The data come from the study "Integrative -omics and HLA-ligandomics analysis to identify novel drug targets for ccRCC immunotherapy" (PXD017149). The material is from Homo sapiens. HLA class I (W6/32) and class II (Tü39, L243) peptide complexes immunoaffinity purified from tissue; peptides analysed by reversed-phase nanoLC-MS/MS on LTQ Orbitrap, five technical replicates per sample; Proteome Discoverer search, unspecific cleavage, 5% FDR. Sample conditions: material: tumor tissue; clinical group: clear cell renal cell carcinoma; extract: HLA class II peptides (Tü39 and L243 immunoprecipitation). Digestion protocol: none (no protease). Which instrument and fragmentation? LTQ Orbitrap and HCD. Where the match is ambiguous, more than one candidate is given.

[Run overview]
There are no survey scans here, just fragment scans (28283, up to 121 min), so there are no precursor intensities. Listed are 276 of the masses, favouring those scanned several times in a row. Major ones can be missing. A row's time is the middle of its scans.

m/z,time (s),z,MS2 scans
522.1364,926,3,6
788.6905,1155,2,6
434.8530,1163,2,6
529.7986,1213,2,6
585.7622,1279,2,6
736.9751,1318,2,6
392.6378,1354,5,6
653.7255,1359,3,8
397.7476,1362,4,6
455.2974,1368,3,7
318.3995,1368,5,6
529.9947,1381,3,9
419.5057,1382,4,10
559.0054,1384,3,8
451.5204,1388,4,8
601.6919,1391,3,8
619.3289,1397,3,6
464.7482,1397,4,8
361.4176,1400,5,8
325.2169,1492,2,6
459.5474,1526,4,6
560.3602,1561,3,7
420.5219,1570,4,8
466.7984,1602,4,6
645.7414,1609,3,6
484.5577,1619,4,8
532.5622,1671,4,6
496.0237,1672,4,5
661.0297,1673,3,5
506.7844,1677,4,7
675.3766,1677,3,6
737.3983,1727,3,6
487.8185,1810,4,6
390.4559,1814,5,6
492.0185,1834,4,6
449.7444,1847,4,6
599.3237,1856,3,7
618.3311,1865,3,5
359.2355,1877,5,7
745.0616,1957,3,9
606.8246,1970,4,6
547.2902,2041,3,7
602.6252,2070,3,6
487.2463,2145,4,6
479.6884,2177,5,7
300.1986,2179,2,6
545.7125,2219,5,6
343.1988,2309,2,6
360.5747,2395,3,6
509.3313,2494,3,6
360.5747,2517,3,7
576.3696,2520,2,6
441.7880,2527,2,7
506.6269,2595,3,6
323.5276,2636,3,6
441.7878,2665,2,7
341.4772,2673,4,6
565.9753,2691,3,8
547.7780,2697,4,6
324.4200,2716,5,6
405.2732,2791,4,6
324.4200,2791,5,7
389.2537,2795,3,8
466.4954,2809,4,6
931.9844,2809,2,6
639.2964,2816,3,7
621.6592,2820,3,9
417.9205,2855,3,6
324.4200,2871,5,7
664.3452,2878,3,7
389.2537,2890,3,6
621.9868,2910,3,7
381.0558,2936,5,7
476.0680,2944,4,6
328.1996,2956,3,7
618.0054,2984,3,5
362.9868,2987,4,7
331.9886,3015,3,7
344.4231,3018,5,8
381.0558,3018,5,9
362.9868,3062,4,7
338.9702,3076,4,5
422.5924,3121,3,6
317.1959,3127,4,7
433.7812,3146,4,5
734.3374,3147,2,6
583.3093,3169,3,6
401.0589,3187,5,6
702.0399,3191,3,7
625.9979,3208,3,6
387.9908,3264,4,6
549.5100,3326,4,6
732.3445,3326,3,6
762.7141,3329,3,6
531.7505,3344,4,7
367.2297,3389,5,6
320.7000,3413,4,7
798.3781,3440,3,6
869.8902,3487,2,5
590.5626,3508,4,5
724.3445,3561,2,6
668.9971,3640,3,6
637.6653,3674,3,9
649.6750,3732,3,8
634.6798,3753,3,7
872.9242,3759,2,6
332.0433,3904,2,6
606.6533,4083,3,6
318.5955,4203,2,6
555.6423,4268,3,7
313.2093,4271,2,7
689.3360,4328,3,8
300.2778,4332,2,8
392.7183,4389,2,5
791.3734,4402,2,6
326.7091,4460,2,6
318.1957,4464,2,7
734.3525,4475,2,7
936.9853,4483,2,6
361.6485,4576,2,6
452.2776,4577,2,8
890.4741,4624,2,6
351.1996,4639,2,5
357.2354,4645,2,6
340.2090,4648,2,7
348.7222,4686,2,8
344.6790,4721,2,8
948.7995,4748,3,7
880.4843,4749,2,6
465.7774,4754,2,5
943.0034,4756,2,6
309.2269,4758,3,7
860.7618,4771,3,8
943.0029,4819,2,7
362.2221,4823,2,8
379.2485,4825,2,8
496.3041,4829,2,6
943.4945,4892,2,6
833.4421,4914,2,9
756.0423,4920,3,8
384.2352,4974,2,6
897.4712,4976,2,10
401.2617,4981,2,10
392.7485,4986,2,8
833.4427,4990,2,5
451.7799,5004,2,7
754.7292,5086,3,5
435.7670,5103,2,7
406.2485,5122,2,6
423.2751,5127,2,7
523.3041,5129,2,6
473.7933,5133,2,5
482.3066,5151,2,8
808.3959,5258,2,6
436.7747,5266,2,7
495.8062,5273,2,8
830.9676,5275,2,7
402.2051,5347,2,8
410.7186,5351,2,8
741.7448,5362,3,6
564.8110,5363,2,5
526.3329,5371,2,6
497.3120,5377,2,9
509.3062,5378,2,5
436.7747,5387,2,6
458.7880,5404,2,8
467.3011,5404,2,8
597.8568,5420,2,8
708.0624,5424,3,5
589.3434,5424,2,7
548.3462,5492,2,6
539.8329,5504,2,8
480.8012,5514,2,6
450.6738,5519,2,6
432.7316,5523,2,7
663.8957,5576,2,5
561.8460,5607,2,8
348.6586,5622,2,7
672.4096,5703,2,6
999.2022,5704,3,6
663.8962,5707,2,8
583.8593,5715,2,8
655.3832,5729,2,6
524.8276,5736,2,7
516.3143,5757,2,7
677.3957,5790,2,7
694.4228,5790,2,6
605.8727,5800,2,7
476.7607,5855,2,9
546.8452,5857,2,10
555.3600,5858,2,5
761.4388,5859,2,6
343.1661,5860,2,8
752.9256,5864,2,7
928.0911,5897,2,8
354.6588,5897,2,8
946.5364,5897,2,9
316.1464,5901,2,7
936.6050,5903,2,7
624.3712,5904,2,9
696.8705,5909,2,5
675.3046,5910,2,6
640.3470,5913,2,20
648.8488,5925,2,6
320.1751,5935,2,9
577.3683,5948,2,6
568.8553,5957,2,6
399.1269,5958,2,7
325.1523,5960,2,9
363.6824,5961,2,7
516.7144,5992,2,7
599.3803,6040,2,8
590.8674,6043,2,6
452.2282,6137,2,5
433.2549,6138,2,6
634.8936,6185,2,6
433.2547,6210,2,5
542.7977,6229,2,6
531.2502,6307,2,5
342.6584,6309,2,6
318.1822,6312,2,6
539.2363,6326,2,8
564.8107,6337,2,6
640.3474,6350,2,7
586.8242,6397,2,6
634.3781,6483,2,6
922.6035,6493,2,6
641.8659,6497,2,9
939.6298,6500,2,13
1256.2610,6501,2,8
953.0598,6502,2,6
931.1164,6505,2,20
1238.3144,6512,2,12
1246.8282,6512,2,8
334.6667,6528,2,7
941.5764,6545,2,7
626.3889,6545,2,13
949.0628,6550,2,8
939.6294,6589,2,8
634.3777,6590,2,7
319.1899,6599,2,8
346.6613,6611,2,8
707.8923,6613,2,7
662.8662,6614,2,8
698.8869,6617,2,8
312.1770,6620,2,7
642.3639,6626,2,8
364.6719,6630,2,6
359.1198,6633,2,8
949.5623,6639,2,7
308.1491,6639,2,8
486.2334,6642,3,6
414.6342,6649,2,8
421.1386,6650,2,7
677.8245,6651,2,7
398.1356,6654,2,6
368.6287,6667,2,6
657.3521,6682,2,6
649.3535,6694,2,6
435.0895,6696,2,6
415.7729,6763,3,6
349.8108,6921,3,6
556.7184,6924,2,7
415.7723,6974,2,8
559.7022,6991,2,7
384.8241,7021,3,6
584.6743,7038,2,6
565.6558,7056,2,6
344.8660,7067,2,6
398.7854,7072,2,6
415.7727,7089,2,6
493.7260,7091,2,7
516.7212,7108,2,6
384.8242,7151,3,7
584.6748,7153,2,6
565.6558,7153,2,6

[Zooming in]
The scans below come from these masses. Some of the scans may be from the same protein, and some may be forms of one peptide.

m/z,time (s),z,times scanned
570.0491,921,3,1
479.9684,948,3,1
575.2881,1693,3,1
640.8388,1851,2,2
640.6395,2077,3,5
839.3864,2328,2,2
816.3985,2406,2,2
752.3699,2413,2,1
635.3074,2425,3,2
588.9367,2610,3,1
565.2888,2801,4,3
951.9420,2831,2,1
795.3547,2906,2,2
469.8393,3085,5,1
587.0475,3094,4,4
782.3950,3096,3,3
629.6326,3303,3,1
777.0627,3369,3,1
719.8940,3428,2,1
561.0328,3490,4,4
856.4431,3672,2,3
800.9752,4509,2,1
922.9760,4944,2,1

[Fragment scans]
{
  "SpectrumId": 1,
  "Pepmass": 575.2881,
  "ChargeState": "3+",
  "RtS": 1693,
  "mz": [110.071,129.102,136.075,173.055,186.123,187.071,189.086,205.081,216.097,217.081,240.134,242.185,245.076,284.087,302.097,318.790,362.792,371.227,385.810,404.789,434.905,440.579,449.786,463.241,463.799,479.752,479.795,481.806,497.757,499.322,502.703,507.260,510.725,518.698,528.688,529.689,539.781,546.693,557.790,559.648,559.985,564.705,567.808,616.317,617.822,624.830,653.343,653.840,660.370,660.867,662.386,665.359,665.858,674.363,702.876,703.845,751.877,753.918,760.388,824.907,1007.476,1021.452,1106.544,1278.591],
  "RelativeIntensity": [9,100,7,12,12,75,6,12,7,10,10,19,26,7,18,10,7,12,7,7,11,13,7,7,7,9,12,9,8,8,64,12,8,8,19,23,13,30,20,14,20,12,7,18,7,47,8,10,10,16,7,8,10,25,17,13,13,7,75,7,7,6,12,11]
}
Annotation:
205.08 → y2 +EG
242.19 → b2 +IK
371.23 → b3 +E
499.32 → b4 +K
662.39 → b5 +Y
567.81 → b10 2+
624.83 → b11 2+ +N
674.36 → b12 2+ +V
702.88 → b13 2+ +G
760.39 → b14 2+ +D
824.91 → b15 2+ +E
187.07 → y2-H2O
302.10 → y3-H2O
616.32 → b11-NH3 2+
665.36 → b12-H2O 2+
751.88 → b14-NH3 2+
136.08 → imm. Y
665.86 → b12-H2O 2+ iso1
First choice: IKEKYGKDATNVGDEG
Confidence: 0.99
From: Alpha-enolase (ENO1, P06733)

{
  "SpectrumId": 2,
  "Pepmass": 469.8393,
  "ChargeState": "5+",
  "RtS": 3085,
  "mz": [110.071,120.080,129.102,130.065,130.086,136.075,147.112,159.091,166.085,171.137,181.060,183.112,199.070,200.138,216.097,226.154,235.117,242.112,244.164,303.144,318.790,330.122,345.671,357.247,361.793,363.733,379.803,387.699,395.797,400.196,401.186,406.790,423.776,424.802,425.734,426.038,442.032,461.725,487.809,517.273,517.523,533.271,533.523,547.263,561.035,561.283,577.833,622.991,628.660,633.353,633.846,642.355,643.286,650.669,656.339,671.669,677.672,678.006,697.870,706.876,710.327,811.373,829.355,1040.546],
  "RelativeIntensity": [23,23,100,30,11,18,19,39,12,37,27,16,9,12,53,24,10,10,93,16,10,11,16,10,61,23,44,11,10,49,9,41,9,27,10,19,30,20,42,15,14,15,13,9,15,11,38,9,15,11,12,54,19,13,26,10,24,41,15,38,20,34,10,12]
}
Annotation:
147.11 → y1 +K
244.16 → y2 +P
357.25 → y3 +L
577.83 → y10 2+
642.36 → y11 2+ +E
706.88 → y12 2+ +E
628.66 → y15 3+ +REW
677.67 → y16 3+ +M(+15.99)
216.10 → b2 +SQ
129.10 → y1-H2O
130.09 → y1-NH3
226.15 → y2-H2O
633.35 → y11-H2O 2+
633.85 → y11-NH3 2+
697.87 → y12-H2O 2+
199.07 → b2-NH3
159.09 → imm. W
678.01 → y16 3+ iso1
First choice: SQVM(+15.99)REWEEAERQAKNLPK
Confidence: 0.98
From: Amyloid-beta precursor protein (APP, P05067)

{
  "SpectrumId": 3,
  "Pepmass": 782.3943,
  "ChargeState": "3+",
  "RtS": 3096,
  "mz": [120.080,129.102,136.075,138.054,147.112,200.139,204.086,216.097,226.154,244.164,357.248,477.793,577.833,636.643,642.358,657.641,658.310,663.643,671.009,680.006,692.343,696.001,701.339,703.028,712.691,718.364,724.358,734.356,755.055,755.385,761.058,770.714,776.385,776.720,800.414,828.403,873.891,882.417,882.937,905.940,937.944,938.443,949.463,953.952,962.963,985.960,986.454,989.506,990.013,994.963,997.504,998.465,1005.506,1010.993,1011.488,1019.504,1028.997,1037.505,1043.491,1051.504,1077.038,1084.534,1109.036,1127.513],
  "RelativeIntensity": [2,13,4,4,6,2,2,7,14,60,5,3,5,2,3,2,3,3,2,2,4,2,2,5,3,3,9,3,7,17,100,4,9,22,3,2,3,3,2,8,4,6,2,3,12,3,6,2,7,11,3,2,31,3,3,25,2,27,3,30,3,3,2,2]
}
Same neutral mass as scan 2, in a different charge state and at about the same time. Shared peaks include scan 2's b2, y1, y2, y3, y10 2+ and y11 2+.
Annotation:
147.11 → y1 +K
244.16 → y2 +P
357.25 → y3 +L
477.79 → y8 2+
577.83 → y10 2+ +AE
642.36 → y11 2+ +E
216.10 → b2 +SQ
873.89 → b14 2+
937.94 → b15 2+ +K
994.96 → b16 2+ +N
1051.50 → b17 2+ +L
129.10 → y1-H2O
226.15 → y2-H2O
998.47 → b8-CH4SO
1127.51 → b9-CH4SO
985.96 → b16-H2O 2+
986.45 → b16-NH3 2+
761.06 → precursor-CH4SO 3+
776.39 → precursor-H2O 3+
776.72 → precursor-NH3 3+
938.44 → b15 2+ iso1
First choice: SQVM(+15.99)REWEEAERQAKNLPK
Confidence: 0.99
From: Amyloid-beta precursor protein (APP, P05067)

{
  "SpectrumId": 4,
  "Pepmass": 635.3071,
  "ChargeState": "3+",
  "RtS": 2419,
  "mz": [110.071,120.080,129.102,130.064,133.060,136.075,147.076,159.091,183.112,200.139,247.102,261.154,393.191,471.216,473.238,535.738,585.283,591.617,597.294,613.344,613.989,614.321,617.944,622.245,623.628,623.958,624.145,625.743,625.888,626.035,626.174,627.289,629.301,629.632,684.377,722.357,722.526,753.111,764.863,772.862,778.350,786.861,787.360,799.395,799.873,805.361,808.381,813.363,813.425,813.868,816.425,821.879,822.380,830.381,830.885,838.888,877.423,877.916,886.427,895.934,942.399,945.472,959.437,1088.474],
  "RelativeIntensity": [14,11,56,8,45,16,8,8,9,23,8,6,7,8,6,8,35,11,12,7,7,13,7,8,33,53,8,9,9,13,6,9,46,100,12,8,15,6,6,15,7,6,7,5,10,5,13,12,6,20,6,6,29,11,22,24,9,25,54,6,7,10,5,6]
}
Annotation:
133.06 → y1 +N
261.15 → y2 +K
816.43 → y7
945.47 → y8 +E
473.24 → y8 2+
838.89 → y13 2+
959.44 → b7
1088.47 → b8 +E
786.86 → b12 2+
822.38 → b13 2+ +A
886.43 → b14 2+ +K
799.40 → y7-NH3
764.86 → y12-NH3 2+
830.38 → y13-NH3 2+
627.29 → b5-NH3
813.36 → b6-NH3
471.22 → b7-H2O 2+
535.74 → b8-H2O 2+
778.35 → b12-NH3 2+
813.87 → b13-NH3 2+
877.42 → b14-H2O 2+
877.92 → b14-NH3 2+
200.14 → a2
629.30 → precursor-H2O 3+
629.63 → precursor-NH3 3+
159.09 → imm. W
787.36 → b12 2+ iso1
830.89 → y13-NH3 2+ iso1
First choice: QVMREWEEAERQAKN
Confidence: 0.90
From: Amyloid-beta precursor protein (APP, P05067)

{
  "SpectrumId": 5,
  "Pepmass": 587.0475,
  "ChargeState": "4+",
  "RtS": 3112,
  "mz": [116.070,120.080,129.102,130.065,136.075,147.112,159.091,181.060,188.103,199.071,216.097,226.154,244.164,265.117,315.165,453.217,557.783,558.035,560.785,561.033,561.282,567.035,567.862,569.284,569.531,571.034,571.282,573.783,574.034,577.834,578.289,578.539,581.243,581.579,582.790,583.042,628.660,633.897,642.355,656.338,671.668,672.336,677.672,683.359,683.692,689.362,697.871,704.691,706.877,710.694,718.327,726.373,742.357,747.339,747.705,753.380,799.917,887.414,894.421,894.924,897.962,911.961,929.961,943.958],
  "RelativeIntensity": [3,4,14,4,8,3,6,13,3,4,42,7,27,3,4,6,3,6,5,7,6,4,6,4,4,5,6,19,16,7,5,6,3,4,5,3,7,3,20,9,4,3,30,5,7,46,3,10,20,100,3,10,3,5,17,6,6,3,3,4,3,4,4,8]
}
The same neutral mass as scan 3, in a different charge state and at about the same time. Recurring here: that scan's b2, y1, y2, y10 2+ and y11 2+.
Annotation:
147.11 → y1 +K
244.16 → y2 +P
577.83 → y10 2+
642.36 → y11 2+ +E
706.88 → y12 2+ +E
799.92 → y13 2+ +W
628.66 → y15 3+ +RE
677.67 → y16 3+ +M(+15.99)
710.69 → y17 3+ +V
753.38 → y18 3+ +Q
216.10 → b2 +SQ
315.17 → b3 +V
747.34 → b6 +M(+15.99)RE
129.10 → y1-H2O
226.15 → y2-H2O
697.87 → y12-H2O 2+
199.07 → b2-NH3
188.10 → a2
582.79 → precursor-NH3 4+
159.09 → imm. W
583.04 → precursor-NH3 4+ iso1
First choice: SQVM(+15.99)REWEEAERQAKNLPK
Confidence: 0.99
From: Amyloid-beta precursor protein (APP, P05067)

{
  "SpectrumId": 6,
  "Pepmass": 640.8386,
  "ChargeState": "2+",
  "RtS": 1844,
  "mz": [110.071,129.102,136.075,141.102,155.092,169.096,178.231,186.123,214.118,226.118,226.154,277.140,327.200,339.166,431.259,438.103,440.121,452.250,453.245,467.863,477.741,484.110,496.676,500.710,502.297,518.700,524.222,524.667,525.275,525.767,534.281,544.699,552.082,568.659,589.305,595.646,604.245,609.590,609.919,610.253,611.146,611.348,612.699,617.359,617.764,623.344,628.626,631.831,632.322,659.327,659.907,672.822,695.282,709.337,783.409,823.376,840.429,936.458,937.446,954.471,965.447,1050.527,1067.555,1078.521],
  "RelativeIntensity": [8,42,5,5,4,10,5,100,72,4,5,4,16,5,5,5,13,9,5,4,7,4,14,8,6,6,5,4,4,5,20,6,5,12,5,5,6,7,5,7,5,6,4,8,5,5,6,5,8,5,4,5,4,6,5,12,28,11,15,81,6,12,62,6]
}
Annotation:
431.26 → y4
502.30 → y5 +A
783.41 → y8 +GSH
840.43 → y9 +G
954.47 → y10 +N
477.74 → y10 2+
1067.56 → y11 +I
534.28 → y11 2+
214.12 → b2 +NV
327.20 → b3 +I
936.46 → y10-H2O
937.45 → y10-NH3
1050.53 → y11-NH3
525.28 → y11-H2O 2+
525.77 → y11-NH3 2+
186.12 → a2
631.83 → precursor-H2O 2+
632.32 → precursor-NH3 2+
110.07 → imm. H
First choice: NVINGGSHAGNKL
Confidence: 0.99
From: Alpha-enolase (ENO1, P06733) (or a close relative)

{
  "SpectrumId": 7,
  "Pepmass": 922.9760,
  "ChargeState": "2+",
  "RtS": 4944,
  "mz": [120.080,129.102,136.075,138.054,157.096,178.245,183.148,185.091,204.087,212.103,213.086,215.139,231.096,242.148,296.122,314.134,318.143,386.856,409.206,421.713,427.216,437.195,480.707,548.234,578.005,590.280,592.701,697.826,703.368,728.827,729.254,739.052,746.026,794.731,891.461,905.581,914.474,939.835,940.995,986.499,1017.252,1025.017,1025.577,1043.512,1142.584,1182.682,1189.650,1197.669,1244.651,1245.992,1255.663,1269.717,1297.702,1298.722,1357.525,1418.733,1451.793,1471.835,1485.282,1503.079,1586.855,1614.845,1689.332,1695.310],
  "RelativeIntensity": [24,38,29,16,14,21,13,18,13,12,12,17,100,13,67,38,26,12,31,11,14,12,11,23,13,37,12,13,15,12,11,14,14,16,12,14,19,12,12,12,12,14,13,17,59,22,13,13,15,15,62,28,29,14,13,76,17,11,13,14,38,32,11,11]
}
Annotation:
231.10 → y2 +PD
548.23 → y5 +PGY
914.47 → y8 +RPL
1043.51 → y9 +E
1142.58 → y10 +V
1255.66 → y11 +I
1418.73 → y12 +Y
213.09 → b2 +DP
314.13 → b3 +T
427.22 → b4 +L
590.28 → b5 +Y
703.37 → b6 +I
1297.70 → b11
1451.79 → b13 +PG
1614.85 → b14 +Y
296.12 → b3-H2O
409.21 → b4-H2O
185.09 → a2
1269.72 → a11
1586.86 → a14
215.14 → int. TL
318.14 → int. PGY
136.08 → imm. Y
First choice: DPTLYIVERPLPGYPD
Confidence: 0.99
From: Caveolae-associated protein 1 (CAVIN1, Q6NZI2)

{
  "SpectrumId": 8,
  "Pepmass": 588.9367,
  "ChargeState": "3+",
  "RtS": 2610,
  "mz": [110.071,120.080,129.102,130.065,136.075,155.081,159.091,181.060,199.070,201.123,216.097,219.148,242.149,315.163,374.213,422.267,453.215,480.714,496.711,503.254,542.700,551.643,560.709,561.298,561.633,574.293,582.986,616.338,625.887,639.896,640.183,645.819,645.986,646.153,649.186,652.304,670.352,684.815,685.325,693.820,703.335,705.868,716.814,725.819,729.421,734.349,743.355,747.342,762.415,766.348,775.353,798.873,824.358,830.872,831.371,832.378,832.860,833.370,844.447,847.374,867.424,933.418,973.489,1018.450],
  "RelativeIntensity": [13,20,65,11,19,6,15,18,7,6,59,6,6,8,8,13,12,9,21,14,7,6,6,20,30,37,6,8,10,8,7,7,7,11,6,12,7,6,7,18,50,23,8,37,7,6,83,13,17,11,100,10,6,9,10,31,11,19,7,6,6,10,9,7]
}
Against scan 5, this peptide measures about 580.37 Da lighter. The peaks in common include scan 5's b2, b3 and b6.
Annotation:
374.21 → y3 +RQA
503.25 → y4 +E
574.29 → y5 +A
703.34 → y6 +E
832.38 → y7 +E
1018.45 → y8 +W
652.30 → y10 2+ +RE
725.82 → y11 2+ +M(+15.99)
775.35 → y12 2+ +V
216.10 → b2 +SQ
315.16 → b3 +V
747.34 → b6 +M(+15.99)RE
933.42 → b7 +W
685.33 → y6-H2O
693.82 → y11-CH4SO 2+
716.81 → y11-H2O 2+
743.36 → y12-CH4SO 2+
766.35 → y12-H2O 2+
830.87 → y13-NH3 2+
199.07 → b2-NH3
159.09 → imm. W
831.37 → y13-NH3 2+ iso1
First choice: SQVM(+15.99)REWEEAERQA
Confidence: 0.99
From: Amyloid-beta precursor protein (APP, P05067)

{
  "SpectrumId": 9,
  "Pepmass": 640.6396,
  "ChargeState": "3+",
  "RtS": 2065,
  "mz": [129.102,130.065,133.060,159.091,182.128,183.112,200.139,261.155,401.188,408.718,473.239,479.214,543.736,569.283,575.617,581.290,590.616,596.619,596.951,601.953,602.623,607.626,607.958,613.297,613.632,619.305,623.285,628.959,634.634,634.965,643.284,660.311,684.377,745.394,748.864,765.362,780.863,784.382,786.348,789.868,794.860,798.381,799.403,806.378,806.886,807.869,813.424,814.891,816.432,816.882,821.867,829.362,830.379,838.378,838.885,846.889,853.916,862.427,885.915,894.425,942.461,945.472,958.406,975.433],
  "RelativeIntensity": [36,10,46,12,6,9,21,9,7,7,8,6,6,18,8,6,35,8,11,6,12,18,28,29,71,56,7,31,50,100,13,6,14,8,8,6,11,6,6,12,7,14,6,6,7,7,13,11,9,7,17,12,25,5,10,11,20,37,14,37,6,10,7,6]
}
Relative to scan 4, this peptide measures about 16.00 Da heavier. Shared peaks include that scan's y1, y2, y7, y8 and y8 2+. Shifted by that mass, divided by the ion's charge: scan 4's b7 to 975.43, b12 2+ to 794.86, b13 2+ to 830.38, b14 2+ to 894.43, y13 2+ to 846.89.
Annotation:
133.06 → y1 +N
261.16 → y2 +K
745.39 → y6
816.43 → y7 +A
408.72 → y7 2+
945.47 → y8 +E
473.24 → y8 2+
846.89 → y13 2+
660.31 → b5
975.43 → b7 +WE
794.86 → b12 2+
830.38 → b13 2+ +A
894.43 → b14 2+ +K
799.40 → y7-NH3
814.89 → y13-CH4SO 2+
838.38 → y13-NH3 2+
643.28 → b5-NH3
829.36 → b6-NH3
958.41 → b7-NH3
479.21 → b7-H2O 2+
543.74 → b8-H2O 2+
786.35 → b12-NH3 2+
821.87 → b13-NH3 2+
885.92 → b14-NH3 2+
200.14 → a2
619.31 → precursor-CH4SO 3+
634.63 → precursor-H2O 3+
634.97 → precursor-NH3 3+
159.09 → imm. W
838.89 → y13-NH3 2+ iso1
First choice: QVM(+15.99)REWEEAERQAKN
Confidence: 0.99
From: Amyloid-beta precursor protein (APP, P05067)

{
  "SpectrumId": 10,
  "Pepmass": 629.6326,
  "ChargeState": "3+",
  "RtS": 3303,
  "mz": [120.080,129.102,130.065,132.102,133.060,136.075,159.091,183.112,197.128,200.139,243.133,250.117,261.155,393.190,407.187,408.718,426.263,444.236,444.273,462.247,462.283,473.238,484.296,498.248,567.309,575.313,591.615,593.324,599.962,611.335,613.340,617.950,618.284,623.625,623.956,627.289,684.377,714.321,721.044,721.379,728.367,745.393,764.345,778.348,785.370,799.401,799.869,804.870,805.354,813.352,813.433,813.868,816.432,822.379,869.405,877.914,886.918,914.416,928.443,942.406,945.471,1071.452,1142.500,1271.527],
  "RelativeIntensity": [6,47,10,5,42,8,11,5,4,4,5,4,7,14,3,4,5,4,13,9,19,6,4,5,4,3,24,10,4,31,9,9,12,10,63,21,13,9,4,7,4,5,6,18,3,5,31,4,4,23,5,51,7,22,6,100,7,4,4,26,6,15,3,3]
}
Compared with scan 4, this peptide measures about 17.02 Da lighter. The peaks in common include that scan's y1, y2, y7, y8 and y8 2+. Shifted by that mass, divided by the ion's charge: that scan's b7 to 942.41, b8 to 1071.45, b12 2+ to 778.35, b13 2+ to 813.87, b14 2+ to 877.91.
Annotation:
133.06 → y1 +N
261.16 → y2 +K
745.39 → y6
816.43 → y7 +A
408.72 → y7 2+
945.47 → y8 +E
473.24 → y8 2+
498.25 → b4
627.29 → b5 +E
407.19 → b6 2+ +W
942.41 → b7 +E
1071.45 → b8 +E
1142.50 → b9 +A
1271.53 → b10 +E
714.32 → b11 2+ +R
778.35 → b12 2+ +Q
813.87 → b13 2+ +A
877.91 → b14 2+ +K
728.37 → y6-NH3
799.40 → y7-NH3
928.44 → y8-NH3
805.35 → b13-NH3 2+
869.41 → b14-NH3 2+
183.11 → a2
914.42 → a7
623.63 → precursor-H2O 3+
623.96 → precursor-NH3 3+
200.14 → int. AK
484.30 → int. RQAK
159.09 → imm. W
First choice: (-17.03)-QVMREWEEAERQAKN
Confidence: 0.99
From: Amyloid-beta precursor protein (APP, P05067)

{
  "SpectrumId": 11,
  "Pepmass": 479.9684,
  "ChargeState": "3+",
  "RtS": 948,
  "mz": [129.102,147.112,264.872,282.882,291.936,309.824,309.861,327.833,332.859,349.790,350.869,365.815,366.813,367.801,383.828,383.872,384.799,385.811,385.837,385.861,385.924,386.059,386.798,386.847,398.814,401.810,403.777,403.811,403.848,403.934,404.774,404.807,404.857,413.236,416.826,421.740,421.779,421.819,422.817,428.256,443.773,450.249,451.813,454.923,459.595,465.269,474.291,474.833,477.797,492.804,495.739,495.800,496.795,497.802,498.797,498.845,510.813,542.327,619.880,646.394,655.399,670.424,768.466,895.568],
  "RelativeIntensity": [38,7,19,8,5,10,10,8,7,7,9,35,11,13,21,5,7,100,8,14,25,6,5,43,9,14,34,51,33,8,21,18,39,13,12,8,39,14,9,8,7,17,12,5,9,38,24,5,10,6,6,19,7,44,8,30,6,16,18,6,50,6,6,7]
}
Annotation:
147.11 → y1 +K
542.33 → y6
670.42 → y7 +K
895.57 → y9 +PK
619.88 → y13 2+
655.40 → y14 2+ +A
768.47 → b8
646.39 → b14 2+
129.10 → y1-H2O
474.29 → precursor-NH3 3+
First choice: KAGGTKPKKPVGAAK
Confidence: 0.90
From: Histone H1.2 (H1-2, P16403)

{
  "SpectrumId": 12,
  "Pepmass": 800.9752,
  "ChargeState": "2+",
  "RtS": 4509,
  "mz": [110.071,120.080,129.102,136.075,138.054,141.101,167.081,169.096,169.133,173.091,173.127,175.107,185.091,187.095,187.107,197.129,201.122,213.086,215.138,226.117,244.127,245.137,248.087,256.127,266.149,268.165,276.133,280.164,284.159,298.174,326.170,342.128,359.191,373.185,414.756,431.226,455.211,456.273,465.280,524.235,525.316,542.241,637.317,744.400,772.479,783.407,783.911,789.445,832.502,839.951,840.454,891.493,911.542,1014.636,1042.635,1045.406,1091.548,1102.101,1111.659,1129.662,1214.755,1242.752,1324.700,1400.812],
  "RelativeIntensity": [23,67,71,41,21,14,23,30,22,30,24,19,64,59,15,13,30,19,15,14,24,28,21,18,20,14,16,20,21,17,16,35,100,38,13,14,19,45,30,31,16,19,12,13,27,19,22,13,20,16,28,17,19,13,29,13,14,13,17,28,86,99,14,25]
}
Annotation:
175.11 → y2 +VG
359.19 → y4 +PS
1400.81 → y14
201.12 → b2 +VT
298.17 → b3 +P
525.32 → b5 +AR
832.50 → b8 +PPI
465.28 → b9 2+ +P
1129.66 → b11 +VT
1242.75 → b12 +I
244.13 → y3-H2O
280.16 → b3-H2O
911.54 → b9-H2O
456.27 → b9-H2O 2+
1111.66 → b11-H2O
173.13 → a2
1214.76 → a12
266.15 → int. PSV-H2O
284.16 → int. PSV
First choice: VTPARPPIPVTIPSVG
Confidence: 0.99
From: Poly(U)-binding-splicing factor PUF60 (PUF60, Q9UHX1)

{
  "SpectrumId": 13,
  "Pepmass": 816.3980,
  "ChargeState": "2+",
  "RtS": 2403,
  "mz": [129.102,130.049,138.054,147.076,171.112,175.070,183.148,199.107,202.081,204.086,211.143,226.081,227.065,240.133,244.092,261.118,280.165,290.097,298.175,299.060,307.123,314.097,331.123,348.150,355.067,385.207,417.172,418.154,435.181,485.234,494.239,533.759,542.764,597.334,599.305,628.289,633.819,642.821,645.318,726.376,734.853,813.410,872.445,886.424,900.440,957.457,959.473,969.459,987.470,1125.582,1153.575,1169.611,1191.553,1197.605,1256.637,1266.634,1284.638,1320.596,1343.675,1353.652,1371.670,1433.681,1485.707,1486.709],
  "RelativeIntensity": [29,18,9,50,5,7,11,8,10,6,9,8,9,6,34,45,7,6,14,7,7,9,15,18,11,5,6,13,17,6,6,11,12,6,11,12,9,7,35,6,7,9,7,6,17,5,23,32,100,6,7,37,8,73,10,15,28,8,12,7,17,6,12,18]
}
Annotation:
147.08 → y1 +Q
261.12 → y2 +N
348.15 → y3 +S
435.18 → y4 +S
645.32 → y6 +PL
1191.55 → y11
1320.60 → y12 +E
1433.68 → y13 +I
199.11 → b2 +TP
597.33 → b5 +IER
726.38 → b6 +E
813.41 → b7 +S
900.44 → b8 +S
987.47 → b9 +S
494.24 → b9 2+
542.76 → b10 2+ +P
1197.61 → b11 +L
599.31 → b11 2+
1284.64 → b12 +S
642.82 → b12 2+
1371.67 → b13 +S
1485.71 → b14 +N
130.05 → y1-NH3
244.09 → y2-NH3
331.12 → y3-NH3
417.17 → y4-H2O
418.15 → y4-NH3
628.29 → y6-NH3
969.46 → b9-H2O
485.23 → b9-H2O 2+
533.76 → b10-H2O 2+
1266.63 → b12-H2O
633.82 → b12-H2O 2+
1353.65 → b13-H2O
734.85 → b14-NH3 2+
171.11 → a2
872.45 → a8
959.47 → a9
1169.61 → a11
1256.64 → a12
1343.68 → a13
175.07 → int. SS
183.15 → int. PI-CO
202.08 → int. SN
211.14 → int. PI
280.17 → int. SPL-H2O
298.18 → int. SPL
385.21 → int. SSPL
1486.71 → b14 iso1
First choice: TPIERESSSPLSSNQ
Confidence: 0.99
From: Interferon gamma receptor 1 (IFNGR1, P15260)

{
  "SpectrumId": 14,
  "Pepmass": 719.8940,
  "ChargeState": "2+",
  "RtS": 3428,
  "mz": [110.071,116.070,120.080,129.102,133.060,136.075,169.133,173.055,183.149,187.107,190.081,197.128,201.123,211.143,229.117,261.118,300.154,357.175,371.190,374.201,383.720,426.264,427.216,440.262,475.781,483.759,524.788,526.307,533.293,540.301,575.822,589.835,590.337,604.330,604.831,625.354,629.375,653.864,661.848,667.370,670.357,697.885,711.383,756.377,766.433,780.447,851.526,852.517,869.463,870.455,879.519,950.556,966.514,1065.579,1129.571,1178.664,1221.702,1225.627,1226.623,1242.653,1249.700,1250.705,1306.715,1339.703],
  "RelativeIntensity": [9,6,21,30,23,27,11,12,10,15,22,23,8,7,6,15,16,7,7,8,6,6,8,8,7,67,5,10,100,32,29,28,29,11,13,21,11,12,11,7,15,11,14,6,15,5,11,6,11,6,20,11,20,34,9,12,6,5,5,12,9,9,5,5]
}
Annotation:
133.06 → y1 +N
190.08 → y2 +G
261.12 → y3 +A
374.20 → y4 +L
966.51 → y9
483.76 → y9 2+
1129.57 → y10 +Y
1242.65 → y11 +L
1339.70 → y12 +P
670.36 → y12 2+
197.13 → b2 +VP
629.38 → b5 +LYR
766.43 → b6 +H
383.72 → b6 2+
879.52 → b7 +I
440.26 → b7 2+
950.56 → b8 +A
475.78 → b8 2+
1065.58 → b9 +D
533.29 → b9 2+
1178.66 → b10 +L
589.84 → b10 2+
1249.70 → b11 +A
625.35 → b11 2+
1306.72 → b12 +G
653.86 → b12 2+
173.06 → y2-NH3
357.18 → y4-NH3
1225.63 → y11-NH3
661.85 → y12-NH3 2+
169.13 → a2
851.53 → a7
1221.70 → a11
711.38 → precursor-NH3 2+
183.15 → int. PL-CO
201.12 → int. DL-CO
211.14 → int. PL
229.12 → int. DL
300.15 → int. IAD
371.19 → int. ADLA
780.45 → int. PLYRHI
110.07 → imm. H
136.08 → imm. Y
590.34 → b10 2+ iso1
1226.62 → y11-NH3 iso1
1250.71 → b11 iso1
First choice: VPLYRHIADLAGN
Confidence: 0.99
From: Alpha-enolase (ENO1, P06733) (or a close relative)

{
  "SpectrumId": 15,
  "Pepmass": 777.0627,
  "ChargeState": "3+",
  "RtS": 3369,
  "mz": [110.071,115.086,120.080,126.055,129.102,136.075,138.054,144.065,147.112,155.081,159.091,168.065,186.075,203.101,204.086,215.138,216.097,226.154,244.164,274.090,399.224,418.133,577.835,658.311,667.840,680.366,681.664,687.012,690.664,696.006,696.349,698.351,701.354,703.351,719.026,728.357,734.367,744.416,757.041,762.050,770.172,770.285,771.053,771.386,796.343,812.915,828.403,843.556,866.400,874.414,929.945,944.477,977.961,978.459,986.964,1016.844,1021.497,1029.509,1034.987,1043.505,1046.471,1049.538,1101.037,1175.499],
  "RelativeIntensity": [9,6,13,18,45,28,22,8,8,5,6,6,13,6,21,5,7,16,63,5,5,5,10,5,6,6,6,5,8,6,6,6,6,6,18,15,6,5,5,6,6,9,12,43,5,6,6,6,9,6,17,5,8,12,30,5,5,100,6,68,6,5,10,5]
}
Against scan 2, this peptide measures about 15.99 Da lighter. Recurring here: scan 2's b2, y1, y2 and y10 2+.
Annotation:
147.11 → y1 +K
244.16 → y2 +P
577.84 → y10 2+
216.10 → b2 +SQ
1046.47 → b8
1175.50 → b9 +E
929.95 → b15 2+
986.96 → b16 2+ +N
1043.51 → b17 2+ +L
129.10 → y1-H2O
226.15 → y2-H2O
977.96 → b16-H2O 2+
978.46 → b16-NH3 2+
1034.99 → b17-NH3 2+
771.05 → precursor-H2O 3+
771.39 → precursor-NH3 3+
159.09 → imm. W
First choice: SQVMREWEEAERQAKNLPK
Confidence: 0.90
From: Amyloid-beta precursor protein (APP, P05067)

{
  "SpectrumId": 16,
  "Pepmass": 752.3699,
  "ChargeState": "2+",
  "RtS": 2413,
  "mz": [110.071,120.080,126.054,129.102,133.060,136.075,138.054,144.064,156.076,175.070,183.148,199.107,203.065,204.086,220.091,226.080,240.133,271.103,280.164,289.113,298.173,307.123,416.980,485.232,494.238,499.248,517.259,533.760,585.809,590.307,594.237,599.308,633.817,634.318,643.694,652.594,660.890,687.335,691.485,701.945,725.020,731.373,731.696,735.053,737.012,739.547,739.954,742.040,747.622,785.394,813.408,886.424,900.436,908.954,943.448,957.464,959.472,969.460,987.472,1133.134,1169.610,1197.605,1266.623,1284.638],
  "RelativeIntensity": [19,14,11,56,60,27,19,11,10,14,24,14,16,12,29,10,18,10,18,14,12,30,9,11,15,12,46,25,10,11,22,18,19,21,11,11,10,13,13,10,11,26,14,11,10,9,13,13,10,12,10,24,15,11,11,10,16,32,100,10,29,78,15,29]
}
Against scan 13, the neutral mass is about 128.06 Da lighter. The peaks in common include that scan's b2, b7, b8, b9, b9 2+, b11, b11 2+ and b12. Shifted by that mass: scan 13's y2 to 133.06 (y1 here), y3 to 220.09 (y2 here), y4 to 307.12 (y3 here), y6 to 517.26 (y5 here).
Annotation:
133.06 → y1 +N
220.09 → y2 +S
307.12 → y3 +S
517.26 → y5 +PL
199.11 → b2 +TP
813.41 → b7
900.44 → b8 +S
987.47 → b9 +S
494.24 → b9 2+
1197.61 → b11 +PL
599.31 → b11 2+
1284.64 → b12 +S
203.07 → y2-NH3
289.11 → y3-H2O
499.25 → y5-H2O
969.46 → b9-H2O
485.23 → b9-H2O 2+
533.76 → b10-H2O 2+
590.31 → b11-H2O 2+
1266.62 → b12-H2O
633.82 → b12-H2O 2+
959.47 → a9
1169.61 → a11
175.07 → int. SS
280.16 → int. SPL-H2O
298.17 → int. SPL
634.32 → b12-H2O 2+ iso1
First choice: TPIERESSSPLSSN
Confidence: 0.99
From: Interferon gamma receptor 1 (IFNGR1, P15260)

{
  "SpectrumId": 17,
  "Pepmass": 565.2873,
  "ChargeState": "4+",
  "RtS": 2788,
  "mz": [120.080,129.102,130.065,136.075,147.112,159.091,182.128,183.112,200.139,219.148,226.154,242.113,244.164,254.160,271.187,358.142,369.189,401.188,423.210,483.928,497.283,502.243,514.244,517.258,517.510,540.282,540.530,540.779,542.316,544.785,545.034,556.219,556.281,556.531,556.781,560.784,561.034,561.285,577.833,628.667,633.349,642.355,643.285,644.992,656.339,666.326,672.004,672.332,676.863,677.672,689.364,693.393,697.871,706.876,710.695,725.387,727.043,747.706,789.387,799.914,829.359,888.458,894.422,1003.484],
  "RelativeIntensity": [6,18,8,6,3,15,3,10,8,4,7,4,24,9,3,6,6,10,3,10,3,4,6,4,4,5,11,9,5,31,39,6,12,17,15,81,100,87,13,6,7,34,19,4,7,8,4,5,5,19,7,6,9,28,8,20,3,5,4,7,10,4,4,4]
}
Against scan 2, the neutral mass is about 87.04 Da lighter. Shared peaks include that scan's y1, y2, y10 2+, y11 2+, y12 2+, y15 3+ and y16 3+.
Annotation:
147.11 → y1 +K
244.16 → y2 +P
542.32 → y9 2+
577.83 → y10 2+ +A
642.36 → y11 2+ +E
706.88 → y12 2+ +E
799.91 → y13 2+ +W
628.67 → y15 3+ +RE
677.67 → y16 3+ +M(+15.99)
710.70 → y17 3+ +V
894.42 → b14 2+
672.33 → b16 3+ +NL
129.10 → y1-H2O
226.15 → y2-H2O
633.35 → y11-H2O 2+
697.87 → y12-H2O 2+
358.14 → b3-NH3
514.24 → b4-NH3
643.29 → b5-NH3
829.36 → b6-NH3
200.14 → a2
560.78 → precursor-H2O 4+
561.03 → precursor-NH3 4+
159.09 → imm. W
561.29 → precursor-NH3 4+ iso1
First choice: QVM(+15.99)REWEEAERQAKNLPK
Confidence: 0.99
From: Amyloid-beta precursor protein (APP, P05067)

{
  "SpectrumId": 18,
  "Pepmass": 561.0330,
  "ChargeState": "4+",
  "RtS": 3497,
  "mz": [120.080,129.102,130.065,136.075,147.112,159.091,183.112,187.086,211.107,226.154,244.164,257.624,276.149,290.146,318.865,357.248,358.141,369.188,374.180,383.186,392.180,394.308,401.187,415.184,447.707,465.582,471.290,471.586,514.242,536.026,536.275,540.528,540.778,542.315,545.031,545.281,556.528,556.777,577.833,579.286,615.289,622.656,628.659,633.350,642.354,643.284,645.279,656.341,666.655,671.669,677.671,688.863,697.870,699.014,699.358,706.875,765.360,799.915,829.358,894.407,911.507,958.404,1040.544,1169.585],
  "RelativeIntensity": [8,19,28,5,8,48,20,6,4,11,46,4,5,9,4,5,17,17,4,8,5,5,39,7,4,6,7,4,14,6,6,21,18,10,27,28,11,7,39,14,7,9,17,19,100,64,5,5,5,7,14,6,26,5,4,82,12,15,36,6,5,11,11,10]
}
Relative to scan 17, this peptide measures about 17.02 Da lighter. Shared peaks include that scan's y2, y9 2+, y10 2+, y11 2+, y12 2+, y13 2+, y15 3+ and y16 3+. Shifted by that mass, divided by the ion's charge: that scan's b16 3+ to 666.66.
Annotation:
147.11 → y1 +K
244.16 → y2 +P
357.25 → y3 +L
471.29 → y4 +N
318.87 → y8 3+
542.32 → y9 2+ +E
577.83 → y10 2+ +A
642.35 → y11 2+ +E
706.88 → y12 2+ +E
471.59 → y12 3+
799.92 → y13 2+ +W
628.66 → y15 3+ +RE
677.67 → y16 3+ +M(+15.99)
211.11 → b2 +(-17.03)-QV
358.14 → b3 +M(+15.99)
514.24 → b4 +R
257.62 → b4 2+
643.28 → b5 +E
829.36 → b6 +W
415.18 → b6 2+
958.40 → b7 +E
666.66 → b16 3+
129.10 → y1-H2O
226.15 → y2-H2O
633.35 → y11-H2O 2+
697.87 → y12-H2O 2+
579.29 → b5-CH4SO
765.36 → b6-CH4SO
894.41 → b7-CH4SO
183.11 → a2
615.29 → a5
545.03 → precursor-CH4SO 4+
556.53 → precursor-H2O 4+
556.78 → precursor-NH3 4+
159.09 → imm. W
545.28 → precursor-CH4SO 4+ iso1
First choice: (-17.03)-QVM(+15.99)REWEEAERQAKNLPK
Confidence: 0.99
From: Amyloid-beta precursor protein (APP, P05067)

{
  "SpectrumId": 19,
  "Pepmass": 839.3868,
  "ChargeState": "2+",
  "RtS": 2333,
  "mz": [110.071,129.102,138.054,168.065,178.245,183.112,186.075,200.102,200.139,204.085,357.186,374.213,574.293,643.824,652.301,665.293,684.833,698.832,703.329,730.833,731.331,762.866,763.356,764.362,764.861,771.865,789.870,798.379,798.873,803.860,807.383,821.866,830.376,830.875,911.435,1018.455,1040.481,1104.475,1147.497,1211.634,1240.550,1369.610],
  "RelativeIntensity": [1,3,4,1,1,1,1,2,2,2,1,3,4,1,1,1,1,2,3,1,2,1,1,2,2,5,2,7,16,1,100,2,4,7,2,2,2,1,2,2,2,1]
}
Against scan 8, this peptide measures about 87.03 Da lighter. The peaks in common include scan 8's y3, y5, y6, y8 and y10 2+.
Annotation:
374.21 → y3 +RQA
574.29 → y5 +AE
703.33 → y6 +E
1018.46 → y8 +WE
1147.50 → y9 +E
652.30 → y10 2+ +R
1104.48 → b8
730.83 → b11 2+ +AER
200.10 → y2-H2O
357.19 → y3-NH3
911.44 → b7-CH4SO
1040.48 → b8-CH4SO
1240.55 → b10-CH4SO
200.14 → a2
807.38 → precursor-CH4SO 2+
830.38 → precursor-H2O 2+
830.88 → precursor-NH3 2+
731.33 → b11 2+ iso1
First choice: QVM(+15.99)REWEEAERQA
Confidence: 0.99
From: Amyloid-beta precursor protein (APP, P05067)

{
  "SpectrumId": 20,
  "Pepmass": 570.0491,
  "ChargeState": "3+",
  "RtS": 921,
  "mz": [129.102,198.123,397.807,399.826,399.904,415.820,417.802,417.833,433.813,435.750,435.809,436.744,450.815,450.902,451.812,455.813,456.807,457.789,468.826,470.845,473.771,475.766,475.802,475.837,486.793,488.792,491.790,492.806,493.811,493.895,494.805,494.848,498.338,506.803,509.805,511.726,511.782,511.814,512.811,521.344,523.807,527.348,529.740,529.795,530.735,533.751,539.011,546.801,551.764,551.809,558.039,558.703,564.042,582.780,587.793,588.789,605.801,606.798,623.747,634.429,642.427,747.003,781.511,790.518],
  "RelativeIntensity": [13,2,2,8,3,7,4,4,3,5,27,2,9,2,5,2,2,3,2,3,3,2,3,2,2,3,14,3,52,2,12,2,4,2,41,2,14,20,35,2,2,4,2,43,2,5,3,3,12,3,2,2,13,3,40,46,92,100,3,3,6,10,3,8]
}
Annotation:
642.43 → y6
634.43 → y12 2+
747.00 → y14 2+ +PK
498.34 → y14 3+
790.52 → y15 2+ +S
527.35 → y15 3+
781.51 → b15 2+
129.10 → y1-H2O
198.12 → b2-H2O
564.04 → precursor-H2O 3+
First choice: KSPKKAKVAKPKKAAK
Confidence: 0.90
From: Histone H1.2 (H1-2, P16403)

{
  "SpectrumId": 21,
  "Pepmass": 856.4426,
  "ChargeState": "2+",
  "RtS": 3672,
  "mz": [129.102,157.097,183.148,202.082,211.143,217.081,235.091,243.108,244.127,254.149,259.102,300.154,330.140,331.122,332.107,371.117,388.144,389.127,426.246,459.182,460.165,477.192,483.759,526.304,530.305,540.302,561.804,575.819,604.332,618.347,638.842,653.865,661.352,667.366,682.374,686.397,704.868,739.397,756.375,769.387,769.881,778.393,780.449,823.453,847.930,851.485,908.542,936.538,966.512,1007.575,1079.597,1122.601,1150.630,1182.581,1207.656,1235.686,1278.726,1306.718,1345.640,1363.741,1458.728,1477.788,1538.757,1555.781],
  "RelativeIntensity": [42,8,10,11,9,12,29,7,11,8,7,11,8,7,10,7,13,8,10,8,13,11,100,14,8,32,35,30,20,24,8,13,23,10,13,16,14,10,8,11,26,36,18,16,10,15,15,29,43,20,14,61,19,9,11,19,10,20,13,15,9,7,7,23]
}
Annotation:
235.09 → y2 +SE
477.19 → y5 +AGN
1182.58 → y11
1345.64 → y12 +Y
1458.73 → y13 +L
1555.78 → y14 +P
778.39 → y14 2+
157.10 → b2 +GV
254.15 → b3 +P
686.40 → b6 +LYR
823.45 → b7 +H
936.54 → b8 +I
1007.58 → b9 +A
1122.60 → b10 +D
561.80 → b10 2+
1235.69 → b11 +L
618.35 → b11 2+
1306.72 → b12 +A
653.87 → b12 2+
1363.74 → b13 +G
682.37 → b13 2+
1477.79 → b14 +N
739.40 → b14 2+
217.08 → y2-H2O
331.12 → y3-H2O
332.11 → y3-NH3
388.14 → y4-H2O
389.13 → y4-NH3
459.18 → y5-H2O
460.17 → y5-NH3
1538.76 → y14-NH3
769.39 → y14-H2O 2+
769.88 → y14-NH3 2+
129.10 → a2
908.54 → a8
1278.73 → a12
847.93 → precursor-NH3 2+
183.15 → int. PL-CO
202.08 → int. NS
211.14 → int. PL
243.11 → int. AGN
259.10 → int. GNS
300.15 → int. IAD
330.14 → int. AGNS
530.31 → int. PLYR
667.37 → int. PLYRH
780.45 → int. PLYRHI
First choice: GVPLYRHIADLAGNSE
Confidence: 0.99
From: Alpha-enolase (ENO1, P06733)

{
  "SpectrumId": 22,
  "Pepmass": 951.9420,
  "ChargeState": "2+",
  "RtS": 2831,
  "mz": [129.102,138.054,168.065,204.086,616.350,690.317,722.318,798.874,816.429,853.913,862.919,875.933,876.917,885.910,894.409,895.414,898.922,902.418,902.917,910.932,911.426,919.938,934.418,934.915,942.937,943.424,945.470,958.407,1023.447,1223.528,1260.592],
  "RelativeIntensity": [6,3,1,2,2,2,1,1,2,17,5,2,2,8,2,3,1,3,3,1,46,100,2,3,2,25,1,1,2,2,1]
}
Relative to scan 10, this peptide measures about 15.99 Da heavier. Recurring here: that scan's y7 and y8. Shifted by that mass, divided by the ion's charge: scan 10's b7 to 958.41, b11 2+ to 722.32, b14 2+ to 885.91.
Annotation:
616.35 → y5
816.43 → y7 +AE
945.47 → y8 +E
1260.59 → y10 +WE
958.41 → b7
722.32 → b11 2+
885.91 → b14 2+ +QAK
894.41 → b7-CH4SO
1023.45 → b8-CH4SO
1223.53 → b10-CH4SO
919.94 → precursor-CH4SO 2+
942.94 → precursor-H2O 2+
943.42 → precursor-NH3 2+
895.41 → b7-CH4SO iso1
First choice: (-17.03)-QVM(+15.99)REWEEAERQAKN
Confidence: 0.90
From: Amyloid-beta precursor protein (APP, P05067)

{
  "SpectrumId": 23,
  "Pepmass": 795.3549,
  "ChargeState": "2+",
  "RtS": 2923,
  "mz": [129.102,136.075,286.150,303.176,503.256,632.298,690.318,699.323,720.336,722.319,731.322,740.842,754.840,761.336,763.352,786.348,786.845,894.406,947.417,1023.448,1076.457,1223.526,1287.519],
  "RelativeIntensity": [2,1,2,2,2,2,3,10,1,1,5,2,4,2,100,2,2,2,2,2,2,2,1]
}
Against scan 22, this peptide measures about 313.17 Da lighter. The peaks in common include scan 22's b11 2+. Shifted by that mass: that scan's y5 to 303.18 (y2 here), y7 to 503.26 (y4 here), y8 to 632.30 (y5 here), y10 to 947.42 (y7 here).
Annotation:
303.18 → y2 +RQ
503.26 → y4 +AE
632.30 → y5 +E
761.34 → y6 +E
947.42 → y7 +W
1076.46 → y8 +E
1287.52 → b10
722.32 → b11 2+ +R
286.15 → y2-NH3
731.32 → y11-NH3 2+
894.41 → b7-CH4SO
1023.45 → b8-CH4SO
1223.53 → b10-CH4SO
763.35 → precursor-CH4SO 2+
786.35 → precursor-H2O 2+
786.85 → precursor-NH3 2+
First choice: (-17.03)-QVM(+15.99)REWEEAERQ
Confidence: 0.99
From: Amyloid-beta precursor protein (APP, P05067)

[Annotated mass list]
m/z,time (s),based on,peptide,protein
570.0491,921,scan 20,KSPKKAKVAKPKKAAK,H1-2
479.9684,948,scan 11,KAGGTKPKKPVGAAK,H1-2
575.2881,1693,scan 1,IKEKYGKDATNVGDEG,ENO1
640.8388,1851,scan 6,NVINGGSHAGNKL,ENO1 (or a close relative)
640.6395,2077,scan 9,QVM(+15.99)REWEEAERQAKN,APP
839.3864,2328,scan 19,QVM(+15.99)REWEEAERQA,APP
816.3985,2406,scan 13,TPIERESSSPLSSNQ,IFNGR1
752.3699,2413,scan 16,TPIERESSSPLSSN,IFNGR1
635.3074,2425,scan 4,QVMREWEEAERQAKN,APP
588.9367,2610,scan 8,SQVM(+15.99)REWEEAERQA,APP
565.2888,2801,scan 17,QVM(+15.99)REWEEAERQAKNLPK,APP
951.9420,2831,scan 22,(-17.03)-QVM(+15.99)REWEEAERQAKN,APP
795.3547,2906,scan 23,(-17.03)-QVM(+15.99)REWEEAERQ,APP
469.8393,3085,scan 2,SQVM(+15.99)REWEEAERQAKNLPK,APP
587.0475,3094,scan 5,SQVM(+15.99)REWEEAERQAKNLPK,APP
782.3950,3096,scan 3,SQVM(+15.99)REWEEAERQAKNLPK,APP
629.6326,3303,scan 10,(-17.03)-QVMREWEEAERQAKN,APP
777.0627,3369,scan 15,SQVMREWEEAERQAKNLPK,APP
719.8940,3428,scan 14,VPLYRHIADLAGN,ENO1 (or a close relative)
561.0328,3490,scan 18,(-17.03)-QVM(+15.99)REWEEAERQAKNLPK,APP
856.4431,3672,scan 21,GVPLYRHIADLAGNSE,ENO1
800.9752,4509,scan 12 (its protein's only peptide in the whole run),VTPARPPIPVTIPSVG,PUF60 (rests on one peptide)
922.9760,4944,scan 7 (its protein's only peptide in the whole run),DPTLYIVERPLPGYPD,CAVIN1 (rests on one peptide)

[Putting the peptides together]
- Scans 1, 6, 14 and 21: 4 peptides of Alpha-enolase (ENO1, P06733). These scans cover residues 127-142, 151-163 and 196-211 of its 434 residues. 2 of the peptides could also come from a close relative.
- Scans 2, 3, 4, 5, 8, 9, 10, 15, 17, 18, 19, 22 and 23: 6 peptides of Amyloid-beta precursor protein (APP, P05067). These scans cover residues 407-425 of its 770 residues.
- Scans 11 and 20: 2 peptides of Histone H1.2 (H1-2, P16403). These scans cover residues 122-136 and 172-187 of its 213 residues.
- Scans 13 and 16: 2 peptides of Interferon gamma receptor 1 (IFNGR1, P15260). These scans cover residues 372-386 of its 489 residues.